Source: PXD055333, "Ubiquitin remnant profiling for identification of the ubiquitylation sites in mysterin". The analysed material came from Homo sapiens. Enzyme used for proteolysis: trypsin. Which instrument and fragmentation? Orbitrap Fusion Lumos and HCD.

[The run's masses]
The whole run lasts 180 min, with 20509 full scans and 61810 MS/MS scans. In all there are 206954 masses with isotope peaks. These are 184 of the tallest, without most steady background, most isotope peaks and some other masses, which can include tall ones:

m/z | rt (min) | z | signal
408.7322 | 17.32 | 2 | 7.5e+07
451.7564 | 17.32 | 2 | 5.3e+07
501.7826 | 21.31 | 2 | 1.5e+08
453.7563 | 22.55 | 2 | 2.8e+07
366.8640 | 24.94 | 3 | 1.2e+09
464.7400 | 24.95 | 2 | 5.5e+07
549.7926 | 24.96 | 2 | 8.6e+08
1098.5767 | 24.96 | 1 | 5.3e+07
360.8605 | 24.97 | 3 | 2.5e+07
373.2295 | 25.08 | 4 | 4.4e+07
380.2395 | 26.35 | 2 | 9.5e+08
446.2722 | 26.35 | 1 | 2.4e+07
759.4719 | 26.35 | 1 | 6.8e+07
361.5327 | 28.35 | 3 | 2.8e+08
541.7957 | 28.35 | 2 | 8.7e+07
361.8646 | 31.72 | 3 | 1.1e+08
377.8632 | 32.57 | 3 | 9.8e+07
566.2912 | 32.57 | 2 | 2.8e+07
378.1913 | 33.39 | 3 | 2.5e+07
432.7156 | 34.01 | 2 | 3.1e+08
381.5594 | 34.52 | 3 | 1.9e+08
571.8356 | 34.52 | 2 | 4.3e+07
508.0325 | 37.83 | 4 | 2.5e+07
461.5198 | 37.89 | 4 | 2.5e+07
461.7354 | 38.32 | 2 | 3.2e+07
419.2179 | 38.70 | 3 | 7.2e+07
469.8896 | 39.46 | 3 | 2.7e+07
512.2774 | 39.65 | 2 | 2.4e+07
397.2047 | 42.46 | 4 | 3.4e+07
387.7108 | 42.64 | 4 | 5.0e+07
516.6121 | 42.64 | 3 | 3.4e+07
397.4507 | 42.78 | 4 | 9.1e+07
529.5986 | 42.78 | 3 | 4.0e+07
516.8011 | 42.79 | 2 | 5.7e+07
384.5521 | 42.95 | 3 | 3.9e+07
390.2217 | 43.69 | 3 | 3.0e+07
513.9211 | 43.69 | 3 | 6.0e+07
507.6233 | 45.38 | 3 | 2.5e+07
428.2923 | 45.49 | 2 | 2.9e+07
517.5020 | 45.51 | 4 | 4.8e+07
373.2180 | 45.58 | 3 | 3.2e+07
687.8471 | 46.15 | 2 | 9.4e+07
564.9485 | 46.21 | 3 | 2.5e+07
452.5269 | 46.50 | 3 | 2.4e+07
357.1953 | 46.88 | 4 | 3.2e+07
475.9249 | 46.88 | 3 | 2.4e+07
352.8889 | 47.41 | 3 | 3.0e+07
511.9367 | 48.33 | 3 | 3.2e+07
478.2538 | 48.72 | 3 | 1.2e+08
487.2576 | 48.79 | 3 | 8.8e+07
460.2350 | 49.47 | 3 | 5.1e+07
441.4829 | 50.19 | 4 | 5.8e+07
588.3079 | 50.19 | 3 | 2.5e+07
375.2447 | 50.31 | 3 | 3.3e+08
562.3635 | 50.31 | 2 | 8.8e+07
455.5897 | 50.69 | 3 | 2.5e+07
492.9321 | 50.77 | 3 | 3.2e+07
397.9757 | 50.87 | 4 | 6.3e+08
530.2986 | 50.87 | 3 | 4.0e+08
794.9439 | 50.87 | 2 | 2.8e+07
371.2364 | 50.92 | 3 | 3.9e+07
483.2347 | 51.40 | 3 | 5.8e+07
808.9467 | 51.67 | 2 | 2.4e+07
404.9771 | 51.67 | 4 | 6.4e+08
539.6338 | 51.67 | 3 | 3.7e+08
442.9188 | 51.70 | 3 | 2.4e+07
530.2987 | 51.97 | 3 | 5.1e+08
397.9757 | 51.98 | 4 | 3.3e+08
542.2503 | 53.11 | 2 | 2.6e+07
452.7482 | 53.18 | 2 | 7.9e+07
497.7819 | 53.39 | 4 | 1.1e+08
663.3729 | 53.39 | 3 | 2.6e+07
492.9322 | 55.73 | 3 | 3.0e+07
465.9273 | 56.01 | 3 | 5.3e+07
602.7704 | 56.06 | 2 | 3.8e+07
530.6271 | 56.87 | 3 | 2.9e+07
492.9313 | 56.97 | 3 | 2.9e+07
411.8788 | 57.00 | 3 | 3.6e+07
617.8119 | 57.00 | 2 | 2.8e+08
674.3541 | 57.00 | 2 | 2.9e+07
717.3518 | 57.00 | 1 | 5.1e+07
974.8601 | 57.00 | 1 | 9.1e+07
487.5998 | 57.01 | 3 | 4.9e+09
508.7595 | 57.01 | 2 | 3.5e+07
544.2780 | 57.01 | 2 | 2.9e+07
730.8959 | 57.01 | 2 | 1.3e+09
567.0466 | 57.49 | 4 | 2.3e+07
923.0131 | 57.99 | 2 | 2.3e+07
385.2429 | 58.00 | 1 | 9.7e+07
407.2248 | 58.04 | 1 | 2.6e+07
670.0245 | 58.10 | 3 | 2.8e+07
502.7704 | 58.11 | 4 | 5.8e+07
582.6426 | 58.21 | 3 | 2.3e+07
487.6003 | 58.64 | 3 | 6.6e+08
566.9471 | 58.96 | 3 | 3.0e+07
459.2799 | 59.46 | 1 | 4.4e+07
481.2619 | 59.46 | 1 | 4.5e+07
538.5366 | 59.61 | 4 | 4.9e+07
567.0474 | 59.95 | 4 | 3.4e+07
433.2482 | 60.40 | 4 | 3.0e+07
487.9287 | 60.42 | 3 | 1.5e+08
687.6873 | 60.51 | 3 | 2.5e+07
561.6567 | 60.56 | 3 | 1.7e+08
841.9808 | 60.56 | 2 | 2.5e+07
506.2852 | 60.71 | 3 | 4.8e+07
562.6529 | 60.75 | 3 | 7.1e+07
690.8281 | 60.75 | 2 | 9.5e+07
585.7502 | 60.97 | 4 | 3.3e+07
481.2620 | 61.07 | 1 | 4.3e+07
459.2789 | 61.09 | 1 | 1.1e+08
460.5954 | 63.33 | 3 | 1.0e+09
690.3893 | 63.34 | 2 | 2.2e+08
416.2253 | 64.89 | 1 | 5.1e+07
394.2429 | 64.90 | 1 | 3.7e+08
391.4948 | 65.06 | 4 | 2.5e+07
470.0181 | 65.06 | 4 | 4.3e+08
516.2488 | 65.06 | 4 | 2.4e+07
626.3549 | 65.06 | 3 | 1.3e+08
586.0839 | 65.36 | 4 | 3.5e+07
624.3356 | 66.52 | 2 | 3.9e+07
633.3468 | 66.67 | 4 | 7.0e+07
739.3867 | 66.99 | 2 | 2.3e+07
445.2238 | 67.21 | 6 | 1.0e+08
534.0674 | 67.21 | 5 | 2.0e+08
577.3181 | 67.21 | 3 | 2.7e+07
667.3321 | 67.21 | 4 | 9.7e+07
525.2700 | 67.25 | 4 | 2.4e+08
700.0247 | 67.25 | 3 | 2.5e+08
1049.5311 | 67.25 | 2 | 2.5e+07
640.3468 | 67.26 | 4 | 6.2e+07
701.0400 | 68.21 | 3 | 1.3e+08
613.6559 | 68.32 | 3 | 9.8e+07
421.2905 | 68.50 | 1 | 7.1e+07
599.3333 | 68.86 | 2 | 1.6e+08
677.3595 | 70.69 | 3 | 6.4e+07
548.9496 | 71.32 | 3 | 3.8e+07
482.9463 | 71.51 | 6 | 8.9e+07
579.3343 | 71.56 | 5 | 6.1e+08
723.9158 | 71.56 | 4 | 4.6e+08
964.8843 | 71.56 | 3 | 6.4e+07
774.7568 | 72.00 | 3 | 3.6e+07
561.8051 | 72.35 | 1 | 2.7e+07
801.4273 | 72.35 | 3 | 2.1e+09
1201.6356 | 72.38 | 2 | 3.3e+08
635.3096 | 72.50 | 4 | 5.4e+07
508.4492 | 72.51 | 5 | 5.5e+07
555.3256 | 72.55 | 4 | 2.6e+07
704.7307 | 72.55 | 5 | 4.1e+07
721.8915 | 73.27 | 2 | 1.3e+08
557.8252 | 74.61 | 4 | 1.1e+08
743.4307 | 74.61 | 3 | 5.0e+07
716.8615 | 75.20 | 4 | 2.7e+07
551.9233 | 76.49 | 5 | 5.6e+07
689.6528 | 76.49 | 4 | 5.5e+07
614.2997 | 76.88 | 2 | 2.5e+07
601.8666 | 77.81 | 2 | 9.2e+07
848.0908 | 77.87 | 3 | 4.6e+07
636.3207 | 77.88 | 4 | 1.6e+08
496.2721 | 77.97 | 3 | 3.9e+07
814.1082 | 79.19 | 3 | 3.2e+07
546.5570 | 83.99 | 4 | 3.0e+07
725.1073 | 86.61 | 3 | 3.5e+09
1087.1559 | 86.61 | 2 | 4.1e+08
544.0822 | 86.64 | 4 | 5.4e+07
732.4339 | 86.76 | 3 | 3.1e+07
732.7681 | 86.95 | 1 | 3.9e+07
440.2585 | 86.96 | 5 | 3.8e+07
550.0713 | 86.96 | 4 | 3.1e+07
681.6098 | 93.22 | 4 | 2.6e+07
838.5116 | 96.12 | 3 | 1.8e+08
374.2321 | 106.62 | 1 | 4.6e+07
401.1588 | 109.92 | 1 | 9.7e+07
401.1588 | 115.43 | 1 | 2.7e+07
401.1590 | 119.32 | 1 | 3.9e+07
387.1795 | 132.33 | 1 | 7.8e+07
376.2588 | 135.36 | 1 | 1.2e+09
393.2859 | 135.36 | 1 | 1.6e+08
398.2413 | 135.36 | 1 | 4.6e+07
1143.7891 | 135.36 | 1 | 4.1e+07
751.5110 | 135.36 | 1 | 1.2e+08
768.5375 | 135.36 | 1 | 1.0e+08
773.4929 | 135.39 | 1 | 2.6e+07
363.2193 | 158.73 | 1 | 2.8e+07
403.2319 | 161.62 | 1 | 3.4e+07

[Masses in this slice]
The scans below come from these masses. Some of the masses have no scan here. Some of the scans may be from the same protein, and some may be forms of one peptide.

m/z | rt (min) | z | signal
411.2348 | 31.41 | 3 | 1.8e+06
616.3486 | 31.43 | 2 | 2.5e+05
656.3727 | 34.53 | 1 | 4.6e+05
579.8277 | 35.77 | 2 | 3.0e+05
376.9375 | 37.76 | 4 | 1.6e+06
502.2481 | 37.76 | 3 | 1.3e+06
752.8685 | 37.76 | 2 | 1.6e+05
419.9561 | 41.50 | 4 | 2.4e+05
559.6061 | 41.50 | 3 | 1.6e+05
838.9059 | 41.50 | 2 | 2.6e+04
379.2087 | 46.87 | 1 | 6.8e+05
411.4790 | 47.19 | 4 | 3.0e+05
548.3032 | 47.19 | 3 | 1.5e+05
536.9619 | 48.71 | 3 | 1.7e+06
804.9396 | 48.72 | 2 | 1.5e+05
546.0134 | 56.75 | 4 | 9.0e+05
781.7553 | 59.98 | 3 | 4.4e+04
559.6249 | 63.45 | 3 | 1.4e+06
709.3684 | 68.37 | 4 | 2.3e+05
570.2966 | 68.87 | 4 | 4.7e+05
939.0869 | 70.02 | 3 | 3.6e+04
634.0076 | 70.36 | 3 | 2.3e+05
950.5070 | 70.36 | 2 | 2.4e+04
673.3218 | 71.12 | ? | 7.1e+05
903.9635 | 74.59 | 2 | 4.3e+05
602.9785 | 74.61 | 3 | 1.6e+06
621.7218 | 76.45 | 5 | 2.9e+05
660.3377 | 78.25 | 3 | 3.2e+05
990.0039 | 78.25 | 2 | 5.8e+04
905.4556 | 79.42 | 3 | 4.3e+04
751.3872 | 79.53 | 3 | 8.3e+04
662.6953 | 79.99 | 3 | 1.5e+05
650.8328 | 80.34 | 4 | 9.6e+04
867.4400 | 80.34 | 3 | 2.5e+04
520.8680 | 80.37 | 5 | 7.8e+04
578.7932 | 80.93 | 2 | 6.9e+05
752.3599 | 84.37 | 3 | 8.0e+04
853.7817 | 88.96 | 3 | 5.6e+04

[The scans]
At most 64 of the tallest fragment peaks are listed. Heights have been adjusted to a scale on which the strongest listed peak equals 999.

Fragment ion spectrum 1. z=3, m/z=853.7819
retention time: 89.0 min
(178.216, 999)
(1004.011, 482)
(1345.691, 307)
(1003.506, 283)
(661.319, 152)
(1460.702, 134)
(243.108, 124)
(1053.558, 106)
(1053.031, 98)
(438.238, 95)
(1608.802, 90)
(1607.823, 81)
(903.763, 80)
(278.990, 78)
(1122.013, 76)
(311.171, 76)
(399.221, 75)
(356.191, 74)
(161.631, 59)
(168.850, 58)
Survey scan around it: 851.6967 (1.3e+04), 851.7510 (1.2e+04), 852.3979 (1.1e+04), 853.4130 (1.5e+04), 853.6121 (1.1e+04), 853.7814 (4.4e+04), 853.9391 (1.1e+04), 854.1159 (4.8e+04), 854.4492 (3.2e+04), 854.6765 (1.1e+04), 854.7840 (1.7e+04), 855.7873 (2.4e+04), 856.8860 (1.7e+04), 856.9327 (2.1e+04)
Assignments: y11 1345.691, y12 1460.702, y17²⁺ 1003.506, y18²⁺ 1053.031, b3 243.108, b4 356.191, b5-NH3 438.238, int. PSTI 399.221, int. PSTIFD 661.319, y17²⁺ iso1 1004.011
Leading candidate: ANGIVVPSTIFDPSELQDLSSK(gg)K
ID confidence: probable
Other candidates: ANGIVVPSTIFDPSELQDLSSKK(gg) (outside chance)
Source protein: Organic cation/carnitine transporter 2 (SLC22A5, O76082)

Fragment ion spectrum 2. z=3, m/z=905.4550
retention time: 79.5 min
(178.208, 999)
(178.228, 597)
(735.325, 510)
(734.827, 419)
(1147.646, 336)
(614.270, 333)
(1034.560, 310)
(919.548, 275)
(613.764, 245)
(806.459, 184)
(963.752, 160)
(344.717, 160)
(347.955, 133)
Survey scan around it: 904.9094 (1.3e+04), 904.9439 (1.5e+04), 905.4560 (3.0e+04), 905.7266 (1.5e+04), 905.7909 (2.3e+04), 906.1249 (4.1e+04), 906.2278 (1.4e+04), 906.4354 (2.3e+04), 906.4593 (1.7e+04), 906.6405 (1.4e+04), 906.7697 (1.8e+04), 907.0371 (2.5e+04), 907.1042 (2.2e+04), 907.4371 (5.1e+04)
Assignments: y5 806.459, y6 919.548, y7 1034.560, y8 1147.646, b11²⁺ 613.764, b13²⁺ 734.827, b11²⁺ iso1 614.270, b13²⁺ iso1 735.325
Leading candidate: NTHATTHNAYDLEVIDIFK(gg)IER
ID confidence: probable
Other candidates: none found
Source protein: Poly [ADP-ribose] polymerase 1 (PARP1, P09874)

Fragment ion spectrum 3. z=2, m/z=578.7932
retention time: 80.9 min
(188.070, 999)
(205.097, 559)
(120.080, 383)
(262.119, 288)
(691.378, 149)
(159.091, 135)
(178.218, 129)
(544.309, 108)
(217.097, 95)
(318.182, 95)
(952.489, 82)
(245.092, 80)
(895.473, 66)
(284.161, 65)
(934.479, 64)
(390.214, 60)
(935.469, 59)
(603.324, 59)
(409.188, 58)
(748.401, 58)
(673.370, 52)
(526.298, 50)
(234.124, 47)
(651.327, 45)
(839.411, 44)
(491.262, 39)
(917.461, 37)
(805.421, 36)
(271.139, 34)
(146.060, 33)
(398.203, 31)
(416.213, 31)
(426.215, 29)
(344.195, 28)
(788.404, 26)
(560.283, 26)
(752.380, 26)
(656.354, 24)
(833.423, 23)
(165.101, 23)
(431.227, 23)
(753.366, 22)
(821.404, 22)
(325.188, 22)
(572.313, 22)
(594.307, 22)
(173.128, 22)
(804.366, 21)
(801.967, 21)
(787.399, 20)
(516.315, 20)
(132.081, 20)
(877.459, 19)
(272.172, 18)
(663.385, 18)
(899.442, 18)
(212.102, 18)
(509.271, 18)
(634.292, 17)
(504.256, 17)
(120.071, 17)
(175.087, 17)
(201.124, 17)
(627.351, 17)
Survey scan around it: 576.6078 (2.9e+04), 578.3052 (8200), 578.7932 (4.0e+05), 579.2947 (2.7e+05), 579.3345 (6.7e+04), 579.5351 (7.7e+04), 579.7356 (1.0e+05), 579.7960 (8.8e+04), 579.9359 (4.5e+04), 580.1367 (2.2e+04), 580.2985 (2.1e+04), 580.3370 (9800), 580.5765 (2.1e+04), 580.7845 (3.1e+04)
Assignments: y1 205.097, y2 318.182, y5 748.401, y6 895.473, b2 262.119, b3 409.188, b4 651.327, b5 752.380, b6 839.411, b7 952.489, y6-H2O 877.459, b2-NH3 245.092, b4-NH3 634.292, b6-H2O 821.404, b7-H2O 934.479, b7-NH3 935.469, a2 234.124, int. SL-CO 173.128, int. SL 201.124, int. K(gg)T 344.195, int. FK(gg) 390.214, int. K(gg)TS 431.227, int. FK(gg)T 491.262, int. NFK(gg) 504.256, int. K(gg)TSL 544.309, immonium F 120.080, immonium W 159.091
Leading candidate: FNFK(gg)TSLW
ID confidence: secure
Other candidates: none found
Source protein: Poly [ADP-ribose] polymerase 1 (PARP1, P09874)

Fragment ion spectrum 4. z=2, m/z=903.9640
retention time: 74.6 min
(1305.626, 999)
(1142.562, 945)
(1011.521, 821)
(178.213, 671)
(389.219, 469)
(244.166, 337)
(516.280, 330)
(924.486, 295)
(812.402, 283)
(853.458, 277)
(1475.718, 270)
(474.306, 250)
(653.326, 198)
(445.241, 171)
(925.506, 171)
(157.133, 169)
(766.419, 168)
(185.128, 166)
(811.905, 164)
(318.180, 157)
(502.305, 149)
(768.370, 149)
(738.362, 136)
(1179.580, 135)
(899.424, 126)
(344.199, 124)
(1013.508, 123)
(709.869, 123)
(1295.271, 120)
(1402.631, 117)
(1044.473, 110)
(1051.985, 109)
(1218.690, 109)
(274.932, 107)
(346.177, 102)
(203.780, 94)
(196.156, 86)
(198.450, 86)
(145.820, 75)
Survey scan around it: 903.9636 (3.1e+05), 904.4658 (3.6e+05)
Assignments: y2 244.166, y4 445.241, y5 516.280, y7 766.419, y8 853.458, y9 924.486, y10 1011.521, y11 1142.562, y12 1305.626, y12²⁺ 653.326, y13²⁺ 709.869, y14 1475.718, y14²⁺ 738.362, y15²⁺ 811.905, b2 185.128, b4 389.219, b5 502.305, a2 157.133, a5 474.306, int. LFG 318.180, y15²⁺ iso1 812.402
Leading candidate: ALFGLYMSASHIASNPK
ID confidence: secure
Other candidates: none found
Source protein: ER membrane protein complex subunit 2 (EMC2, Q15006)

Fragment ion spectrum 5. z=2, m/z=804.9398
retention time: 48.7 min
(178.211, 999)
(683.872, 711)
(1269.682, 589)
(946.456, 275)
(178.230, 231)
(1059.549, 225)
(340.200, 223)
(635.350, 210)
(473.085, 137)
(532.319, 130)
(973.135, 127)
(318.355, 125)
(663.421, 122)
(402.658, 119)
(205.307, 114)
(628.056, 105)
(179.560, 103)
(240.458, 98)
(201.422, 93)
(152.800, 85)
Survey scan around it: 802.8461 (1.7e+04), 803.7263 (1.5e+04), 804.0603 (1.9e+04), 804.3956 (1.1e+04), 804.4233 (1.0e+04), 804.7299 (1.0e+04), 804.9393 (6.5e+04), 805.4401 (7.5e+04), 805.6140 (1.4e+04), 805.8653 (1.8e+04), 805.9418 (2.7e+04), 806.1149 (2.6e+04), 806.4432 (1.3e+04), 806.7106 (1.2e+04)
Assignments: y5 532.319, y9 946.456, y10 1059.549, y12 1269.682, y12²⁺ 635.350, y13²⁺ 683.872, b2 340.200, b5 663.421
Leading candidate: K(gg)PPLLNNADSVQAK
ID confidence: probable
Other candidates: none found
Source protein: Poly [ADP-ribose] polymerase 1 (PARP1, P09874)

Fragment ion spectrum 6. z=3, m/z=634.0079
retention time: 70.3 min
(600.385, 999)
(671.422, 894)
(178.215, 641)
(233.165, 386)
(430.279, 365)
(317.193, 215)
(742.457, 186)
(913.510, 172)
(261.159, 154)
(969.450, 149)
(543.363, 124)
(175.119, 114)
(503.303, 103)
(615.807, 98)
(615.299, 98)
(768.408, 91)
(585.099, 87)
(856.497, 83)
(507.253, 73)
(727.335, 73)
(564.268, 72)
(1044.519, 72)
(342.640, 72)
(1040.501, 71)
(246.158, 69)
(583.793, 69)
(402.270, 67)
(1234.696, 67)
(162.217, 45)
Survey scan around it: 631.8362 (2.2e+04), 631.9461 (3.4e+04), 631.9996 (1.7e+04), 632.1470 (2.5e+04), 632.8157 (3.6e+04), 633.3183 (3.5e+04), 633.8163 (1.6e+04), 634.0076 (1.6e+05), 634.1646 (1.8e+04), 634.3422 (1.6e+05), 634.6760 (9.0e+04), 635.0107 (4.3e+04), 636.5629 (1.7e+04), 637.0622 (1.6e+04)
Assignments: y1 175.119, y2 246.158, y3 317.193, y4 430.279, y5 543.363, y6 600.385, y7 671.422, y8 742.457, y9 856.497, y10 913.510, b2 261.159, b3 503.303, b8 1044.519, b10²⁺ 615.299, a2 233.165, b10²⁺ iso1 615.807
Leading candidate: FIK(gg)YTGYGNAAGLLAAR
ID confidence: secure
Other candidates: none found
Source protein: Chaperone Ric-8A (RIC8A, Q9NPQ8)

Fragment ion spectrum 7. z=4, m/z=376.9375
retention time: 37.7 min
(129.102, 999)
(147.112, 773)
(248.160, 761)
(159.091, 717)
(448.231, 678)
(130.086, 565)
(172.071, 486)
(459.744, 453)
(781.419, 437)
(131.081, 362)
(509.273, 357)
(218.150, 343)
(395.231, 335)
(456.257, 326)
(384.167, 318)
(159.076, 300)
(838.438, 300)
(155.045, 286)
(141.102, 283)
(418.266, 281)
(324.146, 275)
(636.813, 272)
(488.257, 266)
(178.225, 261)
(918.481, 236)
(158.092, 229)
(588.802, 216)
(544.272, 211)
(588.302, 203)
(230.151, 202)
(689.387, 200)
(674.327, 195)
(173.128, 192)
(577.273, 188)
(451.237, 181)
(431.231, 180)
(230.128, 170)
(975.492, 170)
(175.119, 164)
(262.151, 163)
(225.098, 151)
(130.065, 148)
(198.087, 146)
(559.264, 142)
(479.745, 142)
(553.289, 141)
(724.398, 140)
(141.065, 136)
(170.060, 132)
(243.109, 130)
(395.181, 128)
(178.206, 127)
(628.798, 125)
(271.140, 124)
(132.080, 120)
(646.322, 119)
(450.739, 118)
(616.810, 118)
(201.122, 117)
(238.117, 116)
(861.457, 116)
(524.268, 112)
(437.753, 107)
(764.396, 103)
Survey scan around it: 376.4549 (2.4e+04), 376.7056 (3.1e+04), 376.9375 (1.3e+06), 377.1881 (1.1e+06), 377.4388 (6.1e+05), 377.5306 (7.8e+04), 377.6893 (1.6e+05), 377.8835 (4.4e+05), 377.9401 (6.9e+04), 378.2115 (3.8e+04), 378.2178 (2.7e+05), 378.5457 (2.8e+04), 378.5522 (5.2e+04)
Assignments: y1 147.112, y2 248.160, y3 395.231, y4 509.273, y6 838.438, y7 975.492, y7²⁺ 488.257, y9²⁺ 616.810, b2 159.076, y1-H2O 129.102, y1-NH3 130.086, y2-H2O 230.151, y7-NH3²⁺ 479.745, b2-H2O 141.065, a2 131.081, int. GNA 243.109, int. AWH 395.181, immonium W 159.091
Leading candidate: TGNAWHSK(gg)NFTK
ID confidence: secure
Other candidates: none found
Source protein: Poly [ADP-ribose] polymerase 1 (PARP1, P09874)

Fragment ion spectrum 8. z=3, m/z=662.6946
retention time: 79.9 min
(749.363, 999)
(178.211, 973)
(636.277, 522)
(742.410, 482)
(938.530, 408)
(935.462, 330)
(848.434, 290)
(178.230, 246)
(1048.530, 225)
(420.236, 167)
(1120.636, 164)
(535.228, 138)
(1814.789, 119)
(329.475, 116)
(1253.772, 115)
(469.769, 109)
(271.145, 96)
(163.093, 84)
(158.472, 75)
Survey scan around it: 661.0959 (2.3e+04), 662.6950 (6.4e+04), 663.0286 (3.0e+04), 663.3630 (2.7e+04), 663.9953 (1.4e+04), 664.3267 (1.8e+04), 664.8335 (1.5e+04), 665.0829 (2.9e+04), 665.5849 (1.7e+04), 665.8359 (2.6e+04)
Assignments: y4 535.228, y5 636.277, y6 749.363, y7 848.434, y8 935.462, b6 742.410, b7²⁺ 420.236, b8 938.530, b8²⁺ 469.769, b10-H2O 1120.636
Leading candidate: LK(gg)ESVAPVLSVLTEC(cam)AR
ID confidence: secure
Other candidates: none found
Source protein: Chaperone Ric-8A (RIC8A, Q9NPQ8)

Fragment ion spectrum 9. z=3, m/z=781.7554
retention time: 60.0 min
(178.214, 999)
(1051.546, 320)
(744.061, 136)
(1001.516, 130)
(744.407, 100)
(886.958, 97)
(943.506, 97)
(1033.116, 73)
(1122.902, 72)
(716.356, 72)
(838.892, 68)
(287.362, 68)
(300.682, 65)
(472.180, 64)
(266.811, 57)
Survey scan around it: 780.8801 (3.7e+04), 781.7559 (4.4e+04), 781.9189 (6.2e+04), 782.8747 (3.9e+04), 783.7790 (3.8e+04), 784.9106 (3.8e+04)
Assignments: y12²⁺ 716.356, y14²⁺ 886.958, y15²⁺ 943.506, y17²⁺ 1051.546, y18³⁺ 744.061
Leading candidate: LKTDIK(gg)VVDRDSEEAEIIR
ID confidence: uncertain
Other candidates: none found
Source protein: Poly [ADP-ribose] polymerase 1 (PARP1, P09874), if the peptide is right

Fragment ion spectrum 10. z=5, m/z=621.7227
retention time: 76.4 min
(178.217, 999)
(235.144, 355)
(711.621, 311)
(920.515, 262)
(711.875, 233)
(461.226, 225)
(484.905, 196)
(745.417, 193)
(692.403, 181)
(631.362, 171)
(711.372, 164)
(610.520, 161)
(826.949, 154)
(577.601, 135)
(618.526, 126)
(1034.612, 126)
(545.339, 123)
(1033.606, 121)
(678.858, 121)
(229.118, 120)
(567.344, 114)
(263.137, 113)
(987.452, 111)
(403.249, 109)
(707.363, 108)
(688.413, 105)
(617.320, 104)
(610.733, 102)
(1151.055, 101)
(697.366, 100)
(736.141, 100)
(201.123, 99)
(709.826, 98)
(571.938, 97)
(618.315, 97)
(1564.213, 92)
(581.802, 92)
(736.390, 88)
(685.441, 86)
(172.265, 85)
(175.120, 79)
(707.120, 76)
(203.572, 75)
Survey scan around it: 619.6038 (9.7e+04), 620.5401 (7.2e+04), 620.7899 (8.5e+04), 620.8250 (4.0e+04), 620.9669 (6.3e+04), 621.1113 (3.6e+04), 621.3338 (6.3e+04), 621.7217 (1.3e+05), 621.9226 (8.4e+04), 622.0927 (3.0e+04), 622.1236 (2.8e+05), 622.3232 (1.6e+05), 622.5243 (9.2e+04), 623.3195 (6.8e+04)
Assignments: y1 175.120, y4 545.339, y5 692.403, y6²⁺ 403.249, y7 920.515, y8 1033.606, y10²⁺ 631.362, y12²⁺ 745.417, y13²⁺ 826.949, b2 263.137, b11³⁺ 461.226, b12³⁺ 484.905, b14³⁺ 577.601, a2 235.144, precursor-NH3⁵⁺ 618.315, y8 iso1 1034.612
Leading candidate: YVK(gg)NTHATTHNAYDLEVIDIFKIER
ID confidence: secure
Other candidates: none found
Source protein: Poly [ADP-ribose] polymerase 1 (PARP1, P09874)

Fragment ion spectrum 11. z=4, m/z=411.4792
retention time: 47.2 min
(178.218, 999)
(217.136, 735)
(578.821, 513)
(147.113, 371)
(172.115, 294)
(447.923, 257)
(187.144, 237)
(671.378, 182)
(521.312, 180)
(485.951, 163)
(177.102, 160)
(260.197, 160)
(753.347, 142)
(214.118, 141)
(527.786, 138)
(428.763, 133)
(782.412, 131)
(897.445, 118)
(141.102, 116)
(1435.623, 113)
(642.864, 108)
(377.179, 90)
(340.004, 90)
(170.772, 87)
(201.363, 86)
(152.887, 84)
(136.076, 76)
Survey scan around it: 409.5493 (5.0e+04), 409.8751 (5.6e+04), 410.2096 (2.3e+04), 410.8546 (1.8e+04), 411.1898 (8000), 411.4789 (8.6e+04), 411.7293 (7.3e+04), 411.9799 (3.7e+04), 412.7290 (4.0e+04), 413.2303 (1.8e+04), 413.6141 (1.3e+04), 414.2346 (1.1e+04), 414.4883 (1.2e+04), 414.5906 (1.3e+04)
Assignments: y1 147.113, y2 260.197, y3²⁺ 187.144, y7²⁺ 428.763, y9²⁺ 521.312, y10²⁺ 578.821, a2 217.136
Leading candidate: MLK(gg)DGQERPTILK
ID confidence: secure
Other candidates: none found
Source protein: Organic cation/carnitine transporter 2 (SLC22A5, O76082)

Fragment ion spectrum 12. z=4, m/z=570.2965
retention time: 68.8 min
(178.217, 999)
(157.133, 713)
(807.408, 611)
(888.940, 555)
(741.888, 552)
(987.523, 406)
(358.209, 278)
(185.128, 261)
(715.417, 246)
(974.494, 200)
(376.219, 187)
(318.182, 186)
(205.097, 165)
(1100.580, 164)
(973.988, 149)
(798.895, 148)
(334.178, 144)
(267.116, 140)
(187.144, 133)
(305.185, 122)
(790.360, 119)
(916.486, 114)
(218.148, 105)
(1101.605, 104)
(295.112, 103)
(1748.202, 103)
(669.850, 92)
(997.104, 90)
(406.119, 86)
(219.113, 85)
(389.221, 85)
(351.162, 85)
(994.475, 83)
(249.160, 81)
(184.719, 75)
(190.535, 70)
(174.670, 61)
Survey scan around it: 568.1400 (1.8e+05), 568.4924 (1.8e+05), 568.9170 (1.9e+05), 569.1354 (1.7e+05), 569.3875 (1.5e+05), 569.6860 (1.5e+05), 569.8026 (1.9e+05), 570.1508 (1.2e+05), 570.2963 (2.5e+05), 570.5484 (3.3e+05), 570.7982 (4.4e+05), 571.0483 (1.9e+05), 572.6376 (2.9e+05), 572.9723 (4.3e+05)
Relative to scan 4, this peptide measures about 471.24 Da heavier. Shared peaks include that scan's b2 and b4. Shifted by that mass, divided by the ion's charge: that scan's y2 to 715.417 (y6 here), y4 to 916.486 (y8 here), y5 to 987.523 (y9 here), y12²⁺ to 888.940 (y16²⁺ here), y14²⁺ to 973.988 (y18²⁺ here).
Assignments: y2 218.148, y3 305.185, y4 376.219, y6 715.417, y6²⁺ 358.209, y8 916.486, y9 987.523, y14²⁺ 741.888, y15²⁺ 807.408, y16²⁺ 888.940, y18²⁺ 973.988, b2 185.128, b4 389.221, y15-NH3²⁺ 798.895, a2 157.133, int. FG 205.097, int. YM-CO 267.116, int. YM 295.112, int. LFG 318.182, int. GLY 334.178, y18²⁺ iso1 974.494
Leading candidate: ALFGLYMSASHIASNPK(gg)ASAK
ID confidence: secure
Other candidates: none found
Source protein: ER membrane protein complex subunit 2 (EMC2, Q15006)

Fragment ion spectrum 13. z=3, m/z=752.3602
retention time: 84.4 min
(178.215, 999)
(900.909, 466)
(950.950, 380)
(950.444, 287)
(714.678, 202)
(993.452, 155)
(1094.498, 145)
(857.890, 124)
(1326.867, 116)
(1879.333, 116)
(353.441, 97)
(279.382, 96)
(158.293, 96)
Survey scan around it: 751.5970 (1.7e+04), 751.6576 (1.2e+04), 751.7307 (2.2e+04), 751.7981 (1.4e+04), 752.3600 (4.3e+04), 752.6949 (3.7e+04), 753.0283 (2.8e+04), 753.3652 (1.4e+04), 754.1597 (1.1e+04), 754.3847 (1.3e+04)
Assignments: y7 993.452, y8 1094.498, y14²⁺ 900.909, y15²⁺ 950.444, y16³⁺ 714.678, y15²⁺ iso1 950.950
Leading candidate: (ac)-AK(gg)VSELYDVTWEEMRDK
ID confidence: probable
Other candidates: none found
Source protein: ER membrane protein complex subunit 2 (EMC2, Q15006)

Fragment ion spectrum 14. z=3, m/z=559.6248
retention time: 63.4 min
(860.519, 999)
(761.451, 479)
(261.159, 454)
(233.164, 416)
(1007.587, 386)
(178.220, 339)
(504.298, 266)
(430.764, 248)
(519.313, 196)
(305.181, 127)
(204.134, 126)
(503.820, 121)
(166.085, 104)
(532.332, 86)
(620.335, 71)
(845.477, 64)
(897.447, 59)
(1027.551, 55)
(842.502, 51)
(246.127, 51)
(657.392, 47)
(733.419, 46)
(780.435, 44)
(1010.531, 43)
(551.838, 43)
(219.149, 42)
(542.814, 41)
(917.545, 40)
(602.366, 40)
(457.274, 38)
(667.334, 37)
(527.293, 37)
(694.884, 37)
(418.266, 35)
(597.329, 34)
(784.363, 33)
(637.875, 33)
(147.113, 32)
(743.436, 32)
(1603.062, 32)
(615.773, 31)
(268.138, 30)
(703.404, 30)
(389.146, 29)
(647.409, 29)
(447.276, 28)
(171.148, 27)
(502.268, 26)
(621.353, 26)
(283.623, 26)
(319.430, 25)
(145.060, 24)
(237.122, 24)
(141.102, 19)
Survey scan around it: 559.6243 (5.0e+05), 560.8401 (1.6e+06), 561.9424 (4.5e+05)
Assignments: y1 166.085, y2 237.122, y5 667.334, y6 780.435, b7 784.363, b8 897.447, b9 1010.531, a2 145.060
Leading candidate: DGQERPTILK(gg)STAF
ID confidence: probable
Other candidates: none found
Source protein: Organic cation/carnitine transporter 2 (SLC22A5, O76082)

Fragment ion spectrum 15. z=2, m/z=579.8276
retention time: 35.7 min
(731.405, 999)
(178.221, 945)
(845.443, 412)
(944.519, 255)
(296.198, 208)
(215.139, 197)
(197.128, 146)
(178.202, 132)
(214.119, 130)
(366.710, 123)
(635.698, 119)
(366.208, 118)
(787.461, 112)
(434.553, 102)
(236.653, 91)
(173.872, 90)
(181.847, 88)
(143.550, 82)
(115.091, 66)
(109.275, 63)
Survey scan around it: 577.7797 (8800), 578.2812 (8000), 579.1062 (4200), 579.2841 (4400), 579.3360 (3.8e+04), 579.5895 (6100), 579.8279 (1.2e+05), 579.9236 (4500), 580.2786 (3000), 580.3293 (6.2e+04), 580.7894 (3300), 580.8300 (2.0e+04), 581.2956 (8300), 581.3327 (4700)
Assignments: y6 731.405, y6²⁺ 366.208, y7 845.443, y8 944.519, b2 215.139, b2-H2O 197.128, b3-H2O 296.198, int. VN 214.119
Leading candidate: LTVNPGTK(gg)SK
ID confidence: favoured
Other candidates: LTVNPGTKSK(gg) (outside chance)
Source protein: Poly [ADP-ribose] polymerase 1 (PARP1, P09874)

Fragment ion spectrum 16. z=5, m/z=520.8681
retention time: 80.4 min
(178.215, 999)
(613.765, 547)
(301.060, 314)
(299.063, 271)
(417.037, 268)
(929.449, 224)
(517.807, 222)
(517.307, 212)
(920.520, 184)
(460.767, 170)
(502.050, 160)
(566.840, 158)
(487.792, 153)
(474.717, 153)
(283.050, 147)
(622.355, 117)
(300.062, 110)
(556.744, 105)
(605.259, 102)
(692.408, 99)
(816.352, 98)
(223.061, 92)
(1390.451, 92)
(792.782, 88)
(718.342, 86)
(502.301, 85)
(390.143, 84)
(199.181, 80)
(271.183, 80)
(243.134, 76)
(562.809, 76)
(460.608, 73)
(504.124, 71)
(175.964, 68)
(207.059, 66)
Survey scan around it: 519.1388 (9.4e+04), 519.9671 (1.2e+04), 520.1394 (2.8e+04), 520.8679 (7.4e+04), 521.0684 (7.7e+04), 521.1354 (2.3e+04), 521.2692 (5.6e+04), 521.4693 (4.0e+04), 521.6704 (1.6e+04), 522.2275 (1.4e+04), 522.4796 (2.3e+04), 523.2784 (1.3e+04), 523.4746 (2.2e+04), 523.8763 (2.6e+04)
Relative to scan 2, the neutral mass is about 114.04 Da lighter. Recurring here: scan 2's b11²⁺. Moved by the same mass: scan 2's y5 to 692.408, y7 to 920.520.
Assignments: y5 692.408, y7 920.520, y7²⁺ 460.767, y8²⁺ 517.307, y9²⁺ 566.840, b9²⁺ 474.717, b11²⁺ 613.765, y10-H2O²⁺ 622.355, b11-NH3²⁺ 605.259, y8²⁺ iso1 517.807
Leading candidate: NTHATTHNAYDLEVIDIFKIER
ID confidence: probable
Other candidates: none found
Source protein: Poly [ADP-ribose] polymerase 1 (PARP1, P09874)

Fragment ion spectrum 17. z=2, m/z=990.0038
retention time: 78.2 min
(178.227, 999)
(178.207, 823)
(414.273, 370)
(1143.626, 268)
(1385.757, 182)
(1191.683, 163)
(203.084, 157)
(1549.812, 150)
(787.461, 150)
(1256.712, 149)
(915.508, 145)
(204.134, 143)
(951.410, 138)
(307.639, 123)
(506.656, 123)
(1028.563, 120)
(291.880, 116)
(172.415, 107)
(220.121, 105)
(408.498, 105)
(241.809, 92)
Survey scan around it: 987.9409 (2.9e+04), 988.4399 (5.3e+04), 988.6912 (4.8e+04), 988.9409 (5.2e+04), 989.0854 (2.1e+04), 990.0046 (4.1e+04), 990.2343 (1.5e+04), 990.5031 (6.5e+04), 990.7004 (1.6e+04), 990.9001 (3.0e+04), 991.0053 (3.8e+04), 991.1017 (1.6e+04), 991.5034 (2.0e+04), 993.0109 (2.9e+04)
Assignments: y2 204.134, y4 414.273, y6 787.461, y7 915.508, y9 1143.626, y10 1256.712, y11 1385.757, b2 203.084, b8 951.410
Leading candidate: AMVEYEIDLQK(gg)MPLGK
ID confidence: secure
Other candidates: none found
Source protein: Poly [ADP-ribose] polymerase 1 (PARP1, P09874)

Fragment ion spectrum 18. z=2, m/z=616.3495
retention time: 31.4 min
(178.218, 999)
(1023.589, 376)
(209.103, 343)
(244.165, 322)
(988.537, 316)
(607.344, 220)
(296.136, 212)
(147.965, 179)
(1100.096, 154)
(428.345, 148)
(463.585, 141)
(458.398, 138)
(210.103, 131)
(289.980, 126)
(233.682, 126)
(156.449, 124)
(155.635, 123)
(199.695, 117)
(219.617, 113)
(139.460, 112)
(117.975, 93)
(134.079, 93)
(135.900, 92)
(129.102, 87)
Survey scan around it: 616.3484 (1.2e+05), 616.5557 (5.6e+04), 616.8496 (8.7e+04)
Assignments: y2 244.165, y8 1023.589, b2 209.103, b3 296.136, b8 988.537, y1-H2O 129.102, precursor-H2O²⁺ 607.344
Leading candidate: HASHISK(gg)LPK
ID confidence: probable
Other candidates: none found
Source protein: Poly [ADP-ribose] polymerase 1 (PARP1, P09874)

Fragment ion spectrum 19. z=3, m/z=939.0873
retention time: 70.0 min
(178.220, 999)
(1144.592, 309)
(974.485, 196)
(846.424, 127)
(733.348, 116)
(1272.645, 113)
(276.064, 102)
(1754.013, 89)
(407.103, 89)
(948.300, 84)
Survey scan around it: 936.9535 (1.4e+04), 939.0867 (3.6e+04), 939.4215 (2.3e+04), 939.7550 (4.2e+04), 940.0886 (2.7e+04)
Assignments: y6 733.348, y7 846.424, y8 974.485, y10 1144.592, y11 1272.645, b2 276.064, b3 407.103
Leading candidate: C(cam)DMC(cam)SNYEK(gg)QLQGIQIQEAETR
ID confidence: probable
Other candidates: none found
Source protein: Rab GTPase-binding effector protein 1 (RABEP1, Q15276)

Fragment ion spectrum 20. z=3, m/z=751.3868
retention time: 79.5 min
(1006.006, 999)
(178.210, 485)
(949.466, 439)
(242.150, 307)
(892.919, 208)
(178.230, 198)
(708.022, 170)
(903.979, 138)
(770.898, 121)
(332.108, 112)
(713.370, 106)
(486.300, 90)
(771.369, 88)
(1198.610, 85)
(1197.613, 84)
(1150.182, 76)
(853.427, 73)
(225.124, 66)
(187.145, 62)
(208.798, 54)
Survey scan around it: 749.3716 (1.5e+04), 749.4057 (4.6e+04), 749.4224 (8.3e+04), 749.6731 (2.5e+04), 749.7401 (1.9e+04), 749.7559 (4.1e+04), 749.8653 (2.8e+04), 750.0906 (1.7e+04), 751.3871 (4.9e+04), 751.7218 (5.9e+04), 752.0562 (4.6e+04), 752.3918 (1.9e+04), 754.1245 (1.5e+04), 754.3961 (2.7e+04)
Assignments: y9²⁺ 713.370, y10²⁺ 770.898, y12²⁺ 892.919, y13²⁺ 949.466, y14²⁺ 1006.006, b2 242.150, b9 1198.610, b2-NH3 225.124
Leading candidate: LQLLEDDK(gg)ENRYWIFR
ID confidence: probable
Other candidates: none found
Source protein: Poly [ADP-ribose] polymerase 1 (PARP1, P09874)

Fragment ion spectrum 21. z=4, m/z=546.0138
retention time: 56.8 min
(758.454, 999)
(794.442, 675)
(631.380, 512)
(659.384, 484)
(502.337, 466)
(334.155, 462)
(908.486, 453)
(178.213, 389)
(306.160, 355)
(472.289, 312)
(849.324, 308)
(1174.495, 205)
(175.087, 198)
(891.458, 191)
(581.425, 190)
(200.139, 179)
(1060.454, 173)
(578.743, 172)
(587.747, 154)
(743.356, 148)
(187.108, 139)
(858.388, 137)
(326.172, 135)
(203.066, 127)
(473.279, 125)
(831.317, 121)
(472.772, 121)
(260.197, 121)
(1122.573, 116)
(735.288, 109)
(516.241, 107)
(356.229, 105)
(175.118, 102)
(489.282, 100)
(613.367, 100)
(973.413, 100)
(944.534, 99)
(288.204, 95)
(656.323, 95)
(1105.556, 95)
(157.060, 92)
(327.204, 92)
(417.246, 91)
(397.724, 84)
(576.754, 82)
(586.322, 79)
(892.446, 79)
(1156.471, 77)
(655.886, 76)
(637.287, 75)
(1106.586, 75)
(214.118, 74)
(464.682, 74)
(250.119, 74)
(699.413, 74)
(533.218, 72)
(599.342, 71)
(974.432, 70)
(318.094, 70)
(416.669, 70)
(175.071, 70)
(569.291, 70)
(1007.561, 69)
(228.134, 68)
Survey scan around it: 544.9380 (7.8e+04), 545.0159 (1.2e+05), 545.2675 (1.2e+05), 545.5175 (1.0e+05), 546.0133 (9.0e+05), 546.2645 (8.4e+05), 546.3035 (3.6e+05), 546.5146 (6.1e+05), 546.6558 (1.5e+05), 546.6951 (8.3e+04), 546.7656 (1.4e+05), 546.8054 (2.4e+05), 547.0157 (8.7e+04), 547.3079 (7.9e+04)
Assignments: y2 260.197, y3 502.337, y4 631.380, y5 794.442, y5²⁺ 397.724, y6 908.486, y7 1007.561, y8 1122.573, b9 849.324, b12 1174.495, b12²⁺ 587.747, b13²⁺ 637.287, y4-H2O 613.367, y6-NH3 891.458, y8-NH3 1105.556, b9-H2O 831.317, b10-H2O²⁺ 464.682, b12-H2O 1156.471, b12-H2O²⁺ 578.743, int. SDD 318.094, int. DPI 326.172
Leading candidate: GGSDDSSKDPIDVNYEK(gg)LK
ID confidence: probable
Other candidates: none found
Source protein: Poly [ADP-ribose] polymerase 1 (PARP1, P09874)

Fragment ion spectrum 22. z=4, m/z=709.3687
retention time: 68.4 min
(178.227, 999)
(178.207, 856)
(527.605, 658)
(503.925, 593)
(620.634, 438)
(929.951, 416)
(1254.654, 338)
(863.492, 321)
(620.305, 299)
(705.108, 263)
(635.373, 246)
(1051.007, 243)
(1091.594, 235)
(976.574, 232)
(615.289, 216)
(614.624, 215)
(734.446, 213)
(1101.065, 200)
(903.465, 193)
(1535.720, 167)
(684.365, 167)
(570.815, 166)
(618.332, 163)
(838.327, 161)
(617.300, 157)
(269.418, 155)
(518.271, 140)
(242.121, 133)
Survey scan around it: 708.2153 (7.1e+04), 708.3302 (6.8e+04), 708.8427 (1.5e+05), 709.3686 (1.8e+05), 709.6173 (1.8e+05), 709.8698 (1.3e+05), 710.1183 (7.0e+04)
Assignments: y5 635.373, y6 734.446, y7 863.492, y8 976.574, y9 1091.594, y10 1254.654, b12³⁺ 503.925, b13³⁺ 527.605, b15²⁺ 929.951, b15³⁺ 620.305, b17²⁺ 1051.007, precursor-NH3⁴⁺ 705.108, b15³⁺ iso1 620.634
Leading candidate: K(gg)YVKNTHATTHNAYDLEVIDIFK
ID confidence: uncertain
Other candidates: KYVK(gg)NTHATTHNAYDLEVIDIFK (outside chance)
Source protein: Poly [ADP-ribose] polymerase 1 (PARP1, P09874)

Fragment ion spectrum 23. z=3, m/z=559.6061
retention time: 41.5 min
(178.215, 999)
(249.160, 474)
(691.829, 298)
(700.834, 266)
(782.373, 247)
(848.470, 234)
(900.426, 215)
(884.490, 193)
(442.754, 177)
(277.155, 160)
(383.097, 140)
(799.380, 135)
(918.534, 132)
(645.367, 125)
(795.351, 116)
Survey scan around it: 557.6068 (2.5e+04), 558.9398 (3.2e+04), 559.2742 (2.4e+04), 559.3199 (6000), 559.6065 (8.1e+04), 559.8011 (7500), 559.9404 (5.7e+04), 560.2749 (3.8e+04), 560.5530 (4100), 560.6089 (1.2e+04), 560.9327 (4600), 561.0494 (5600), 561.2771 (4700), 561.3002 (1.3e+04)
Assignments: y7 799.380, y8 900.426, y11²⁺ 700.834, y12²⁺ 782.373, b2 277.155, y11-H2O²⁺ 691.829, a2 249.160
Leading candidate: LYEEK(gg)TGNAWHSK
ID confidence: probable
Other candidates: none found
Source protein: Poly [ADP-ribose] polymerase 1 (PARP1, P09874)

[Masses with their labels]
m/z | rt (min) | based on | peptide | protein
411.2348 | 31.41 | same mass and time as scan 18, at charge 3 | HASHISK(gg)LPK | PARP1
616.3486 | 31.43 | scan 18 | HASHISK(gg)LPK | PARP1
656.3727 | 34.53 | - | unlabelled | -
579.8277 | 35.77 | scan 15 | LTVNPGTK(gg)SK (site uncertain) | PARP1
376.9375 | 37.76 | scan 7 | TGNAWHSK(gg)NFTK | PARP1
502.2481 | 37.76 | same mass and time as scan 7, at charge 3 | TGNAWHSK(gg)NFTK | PARP1
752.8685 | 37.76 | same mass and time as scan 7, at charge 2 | TGNAWHSK(gg)NFTK | PARP1
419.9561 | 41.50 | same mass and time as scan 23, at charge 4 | LYEEK(gg)TGNAWHSK | PARP1
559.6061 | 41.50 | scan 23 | LYEEK(gg)TGNAWHSK | PARP1
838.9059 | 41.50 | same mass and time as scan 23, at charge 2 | LYEEK(gg)TGNAWHSK | PARP1
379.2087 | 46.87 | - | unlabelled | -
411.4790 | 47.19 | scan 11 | MLK(gg)DGQERPTILK | SLC22A5
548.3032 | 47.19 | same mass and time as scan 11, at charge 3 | MLK(gg)DGQERPTILK | SLC22A5
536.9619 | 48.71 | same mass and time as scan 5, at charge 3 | K(gg)PPLLNNADSVQAK | PARP1
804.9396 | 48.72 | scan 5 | K(gg)PPLLNNADSVQAK | PARP1
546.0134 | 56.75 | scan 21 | GGSDDSSKDPIDVNYEK(gg)LK | PARP1
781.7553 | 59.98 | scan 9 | LKTDIK(gg)VVDRDSEEAEIIR (uncertain) | PARP1, if the peptide is right
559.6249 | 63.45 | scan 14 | DGQERPTILK(gg)STAF | SLC22A5
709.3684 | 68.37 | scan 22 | K(gg)YVKNTHATTHNAYDLEVIDIFK (site uncertain) | PARP1
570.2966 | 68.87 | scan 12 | ALFGLYMSASHIASNPK(gg)ASAK | EMC2
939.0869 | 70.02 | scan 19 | C(cam)DMC(cam)SNYEK(gg)QLQGIQIQEAETR | RABEP1
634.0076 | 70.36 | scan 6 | FIK(gg)YTGYGNAAGLLAAR | RIC8A
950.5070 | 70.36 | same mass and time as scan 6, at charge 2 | FIK(gg)YTGYGNAAGLLAAR | RIC8A
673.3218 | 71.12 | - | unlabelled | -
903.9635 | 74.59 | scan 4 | ALFGLYMSASHIASNPK | EMC2
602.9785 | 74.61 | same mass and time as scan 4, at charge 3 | ALFGLYMSASHIASNPK | EMC2
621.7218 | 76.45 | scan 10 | YVK(gg)NTHATTHNAYDLEVIDIFKIER | PARP1
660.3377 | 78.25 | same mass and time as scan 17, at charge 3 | AMVEYEIDLQK(gg)MPLGK | PARP1
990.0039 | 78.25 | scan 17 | AMVEYEIDLQK(gg)MPLGK | PARP1
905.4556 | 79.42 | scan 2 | NTHATTHNAYDLEVIDIFK(gg)IER | PARP1
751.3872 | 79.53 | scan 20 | LQLLEDDK(gg)ENRYWIFR | PARP1
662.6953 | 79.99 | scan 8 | LK(gg)ESVAPVLSVLTEC(cam)AR | RIC8A
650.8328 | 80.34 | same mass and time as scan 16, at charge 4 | NTHATTHNAYDLEVIDIFKIER | PARP1
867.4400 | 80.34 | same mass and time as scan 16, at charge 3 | NTHATTHNAYDLEVIDIFKIER | PARP1
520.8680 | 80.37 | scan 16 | NTHATTHNAYDLEVIDIFKIER | PARP1
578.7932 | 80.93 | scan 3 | FNFK(gg)TSLW | PARP1
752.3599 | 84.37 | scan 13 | (ac)-AK(gg)VSELYDVTWEEMRDK | EMC2
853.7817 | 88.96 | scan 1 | ANGIVVPSTIFDPSELQDLSSK(gg)K (site uncertain) | SLC22A5

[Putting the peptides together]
- Scans 1, 11 and 14: 3 peptides of Organic cation/carnitine transporter 2 (SLC22A5, O76082). These scans cover residues 303-325 and 541-557 of its 557 residues.
- Scans 2, 3, 5, 7, 10, 15, 16, 17, 18, 20, 21, 22 and 23: 12 peptides of Poly [ADP-ribose] polymerase 1 (PARP1, P09874). These scans cover residues 572-587, 617-633, 655-664, 685-700, 748-761, 780-798, 816-841, 934-943 and 1007-1014 of its 1014 residues. Scan 9 may belong here too.
- Scans 4, 12 and 13: 3 peptides of ER membrane protein complex subunit 2 (EMC2, Q15006). These scans cover residues 2-18 and 228-248 of its 297 residues.
- Scans 6 and 8: 2 peptides of Chaperone Ric-8A (RIC8A, Q9NPQ8). These scans cover residues 327-343 and 407-423 of its 531 residues.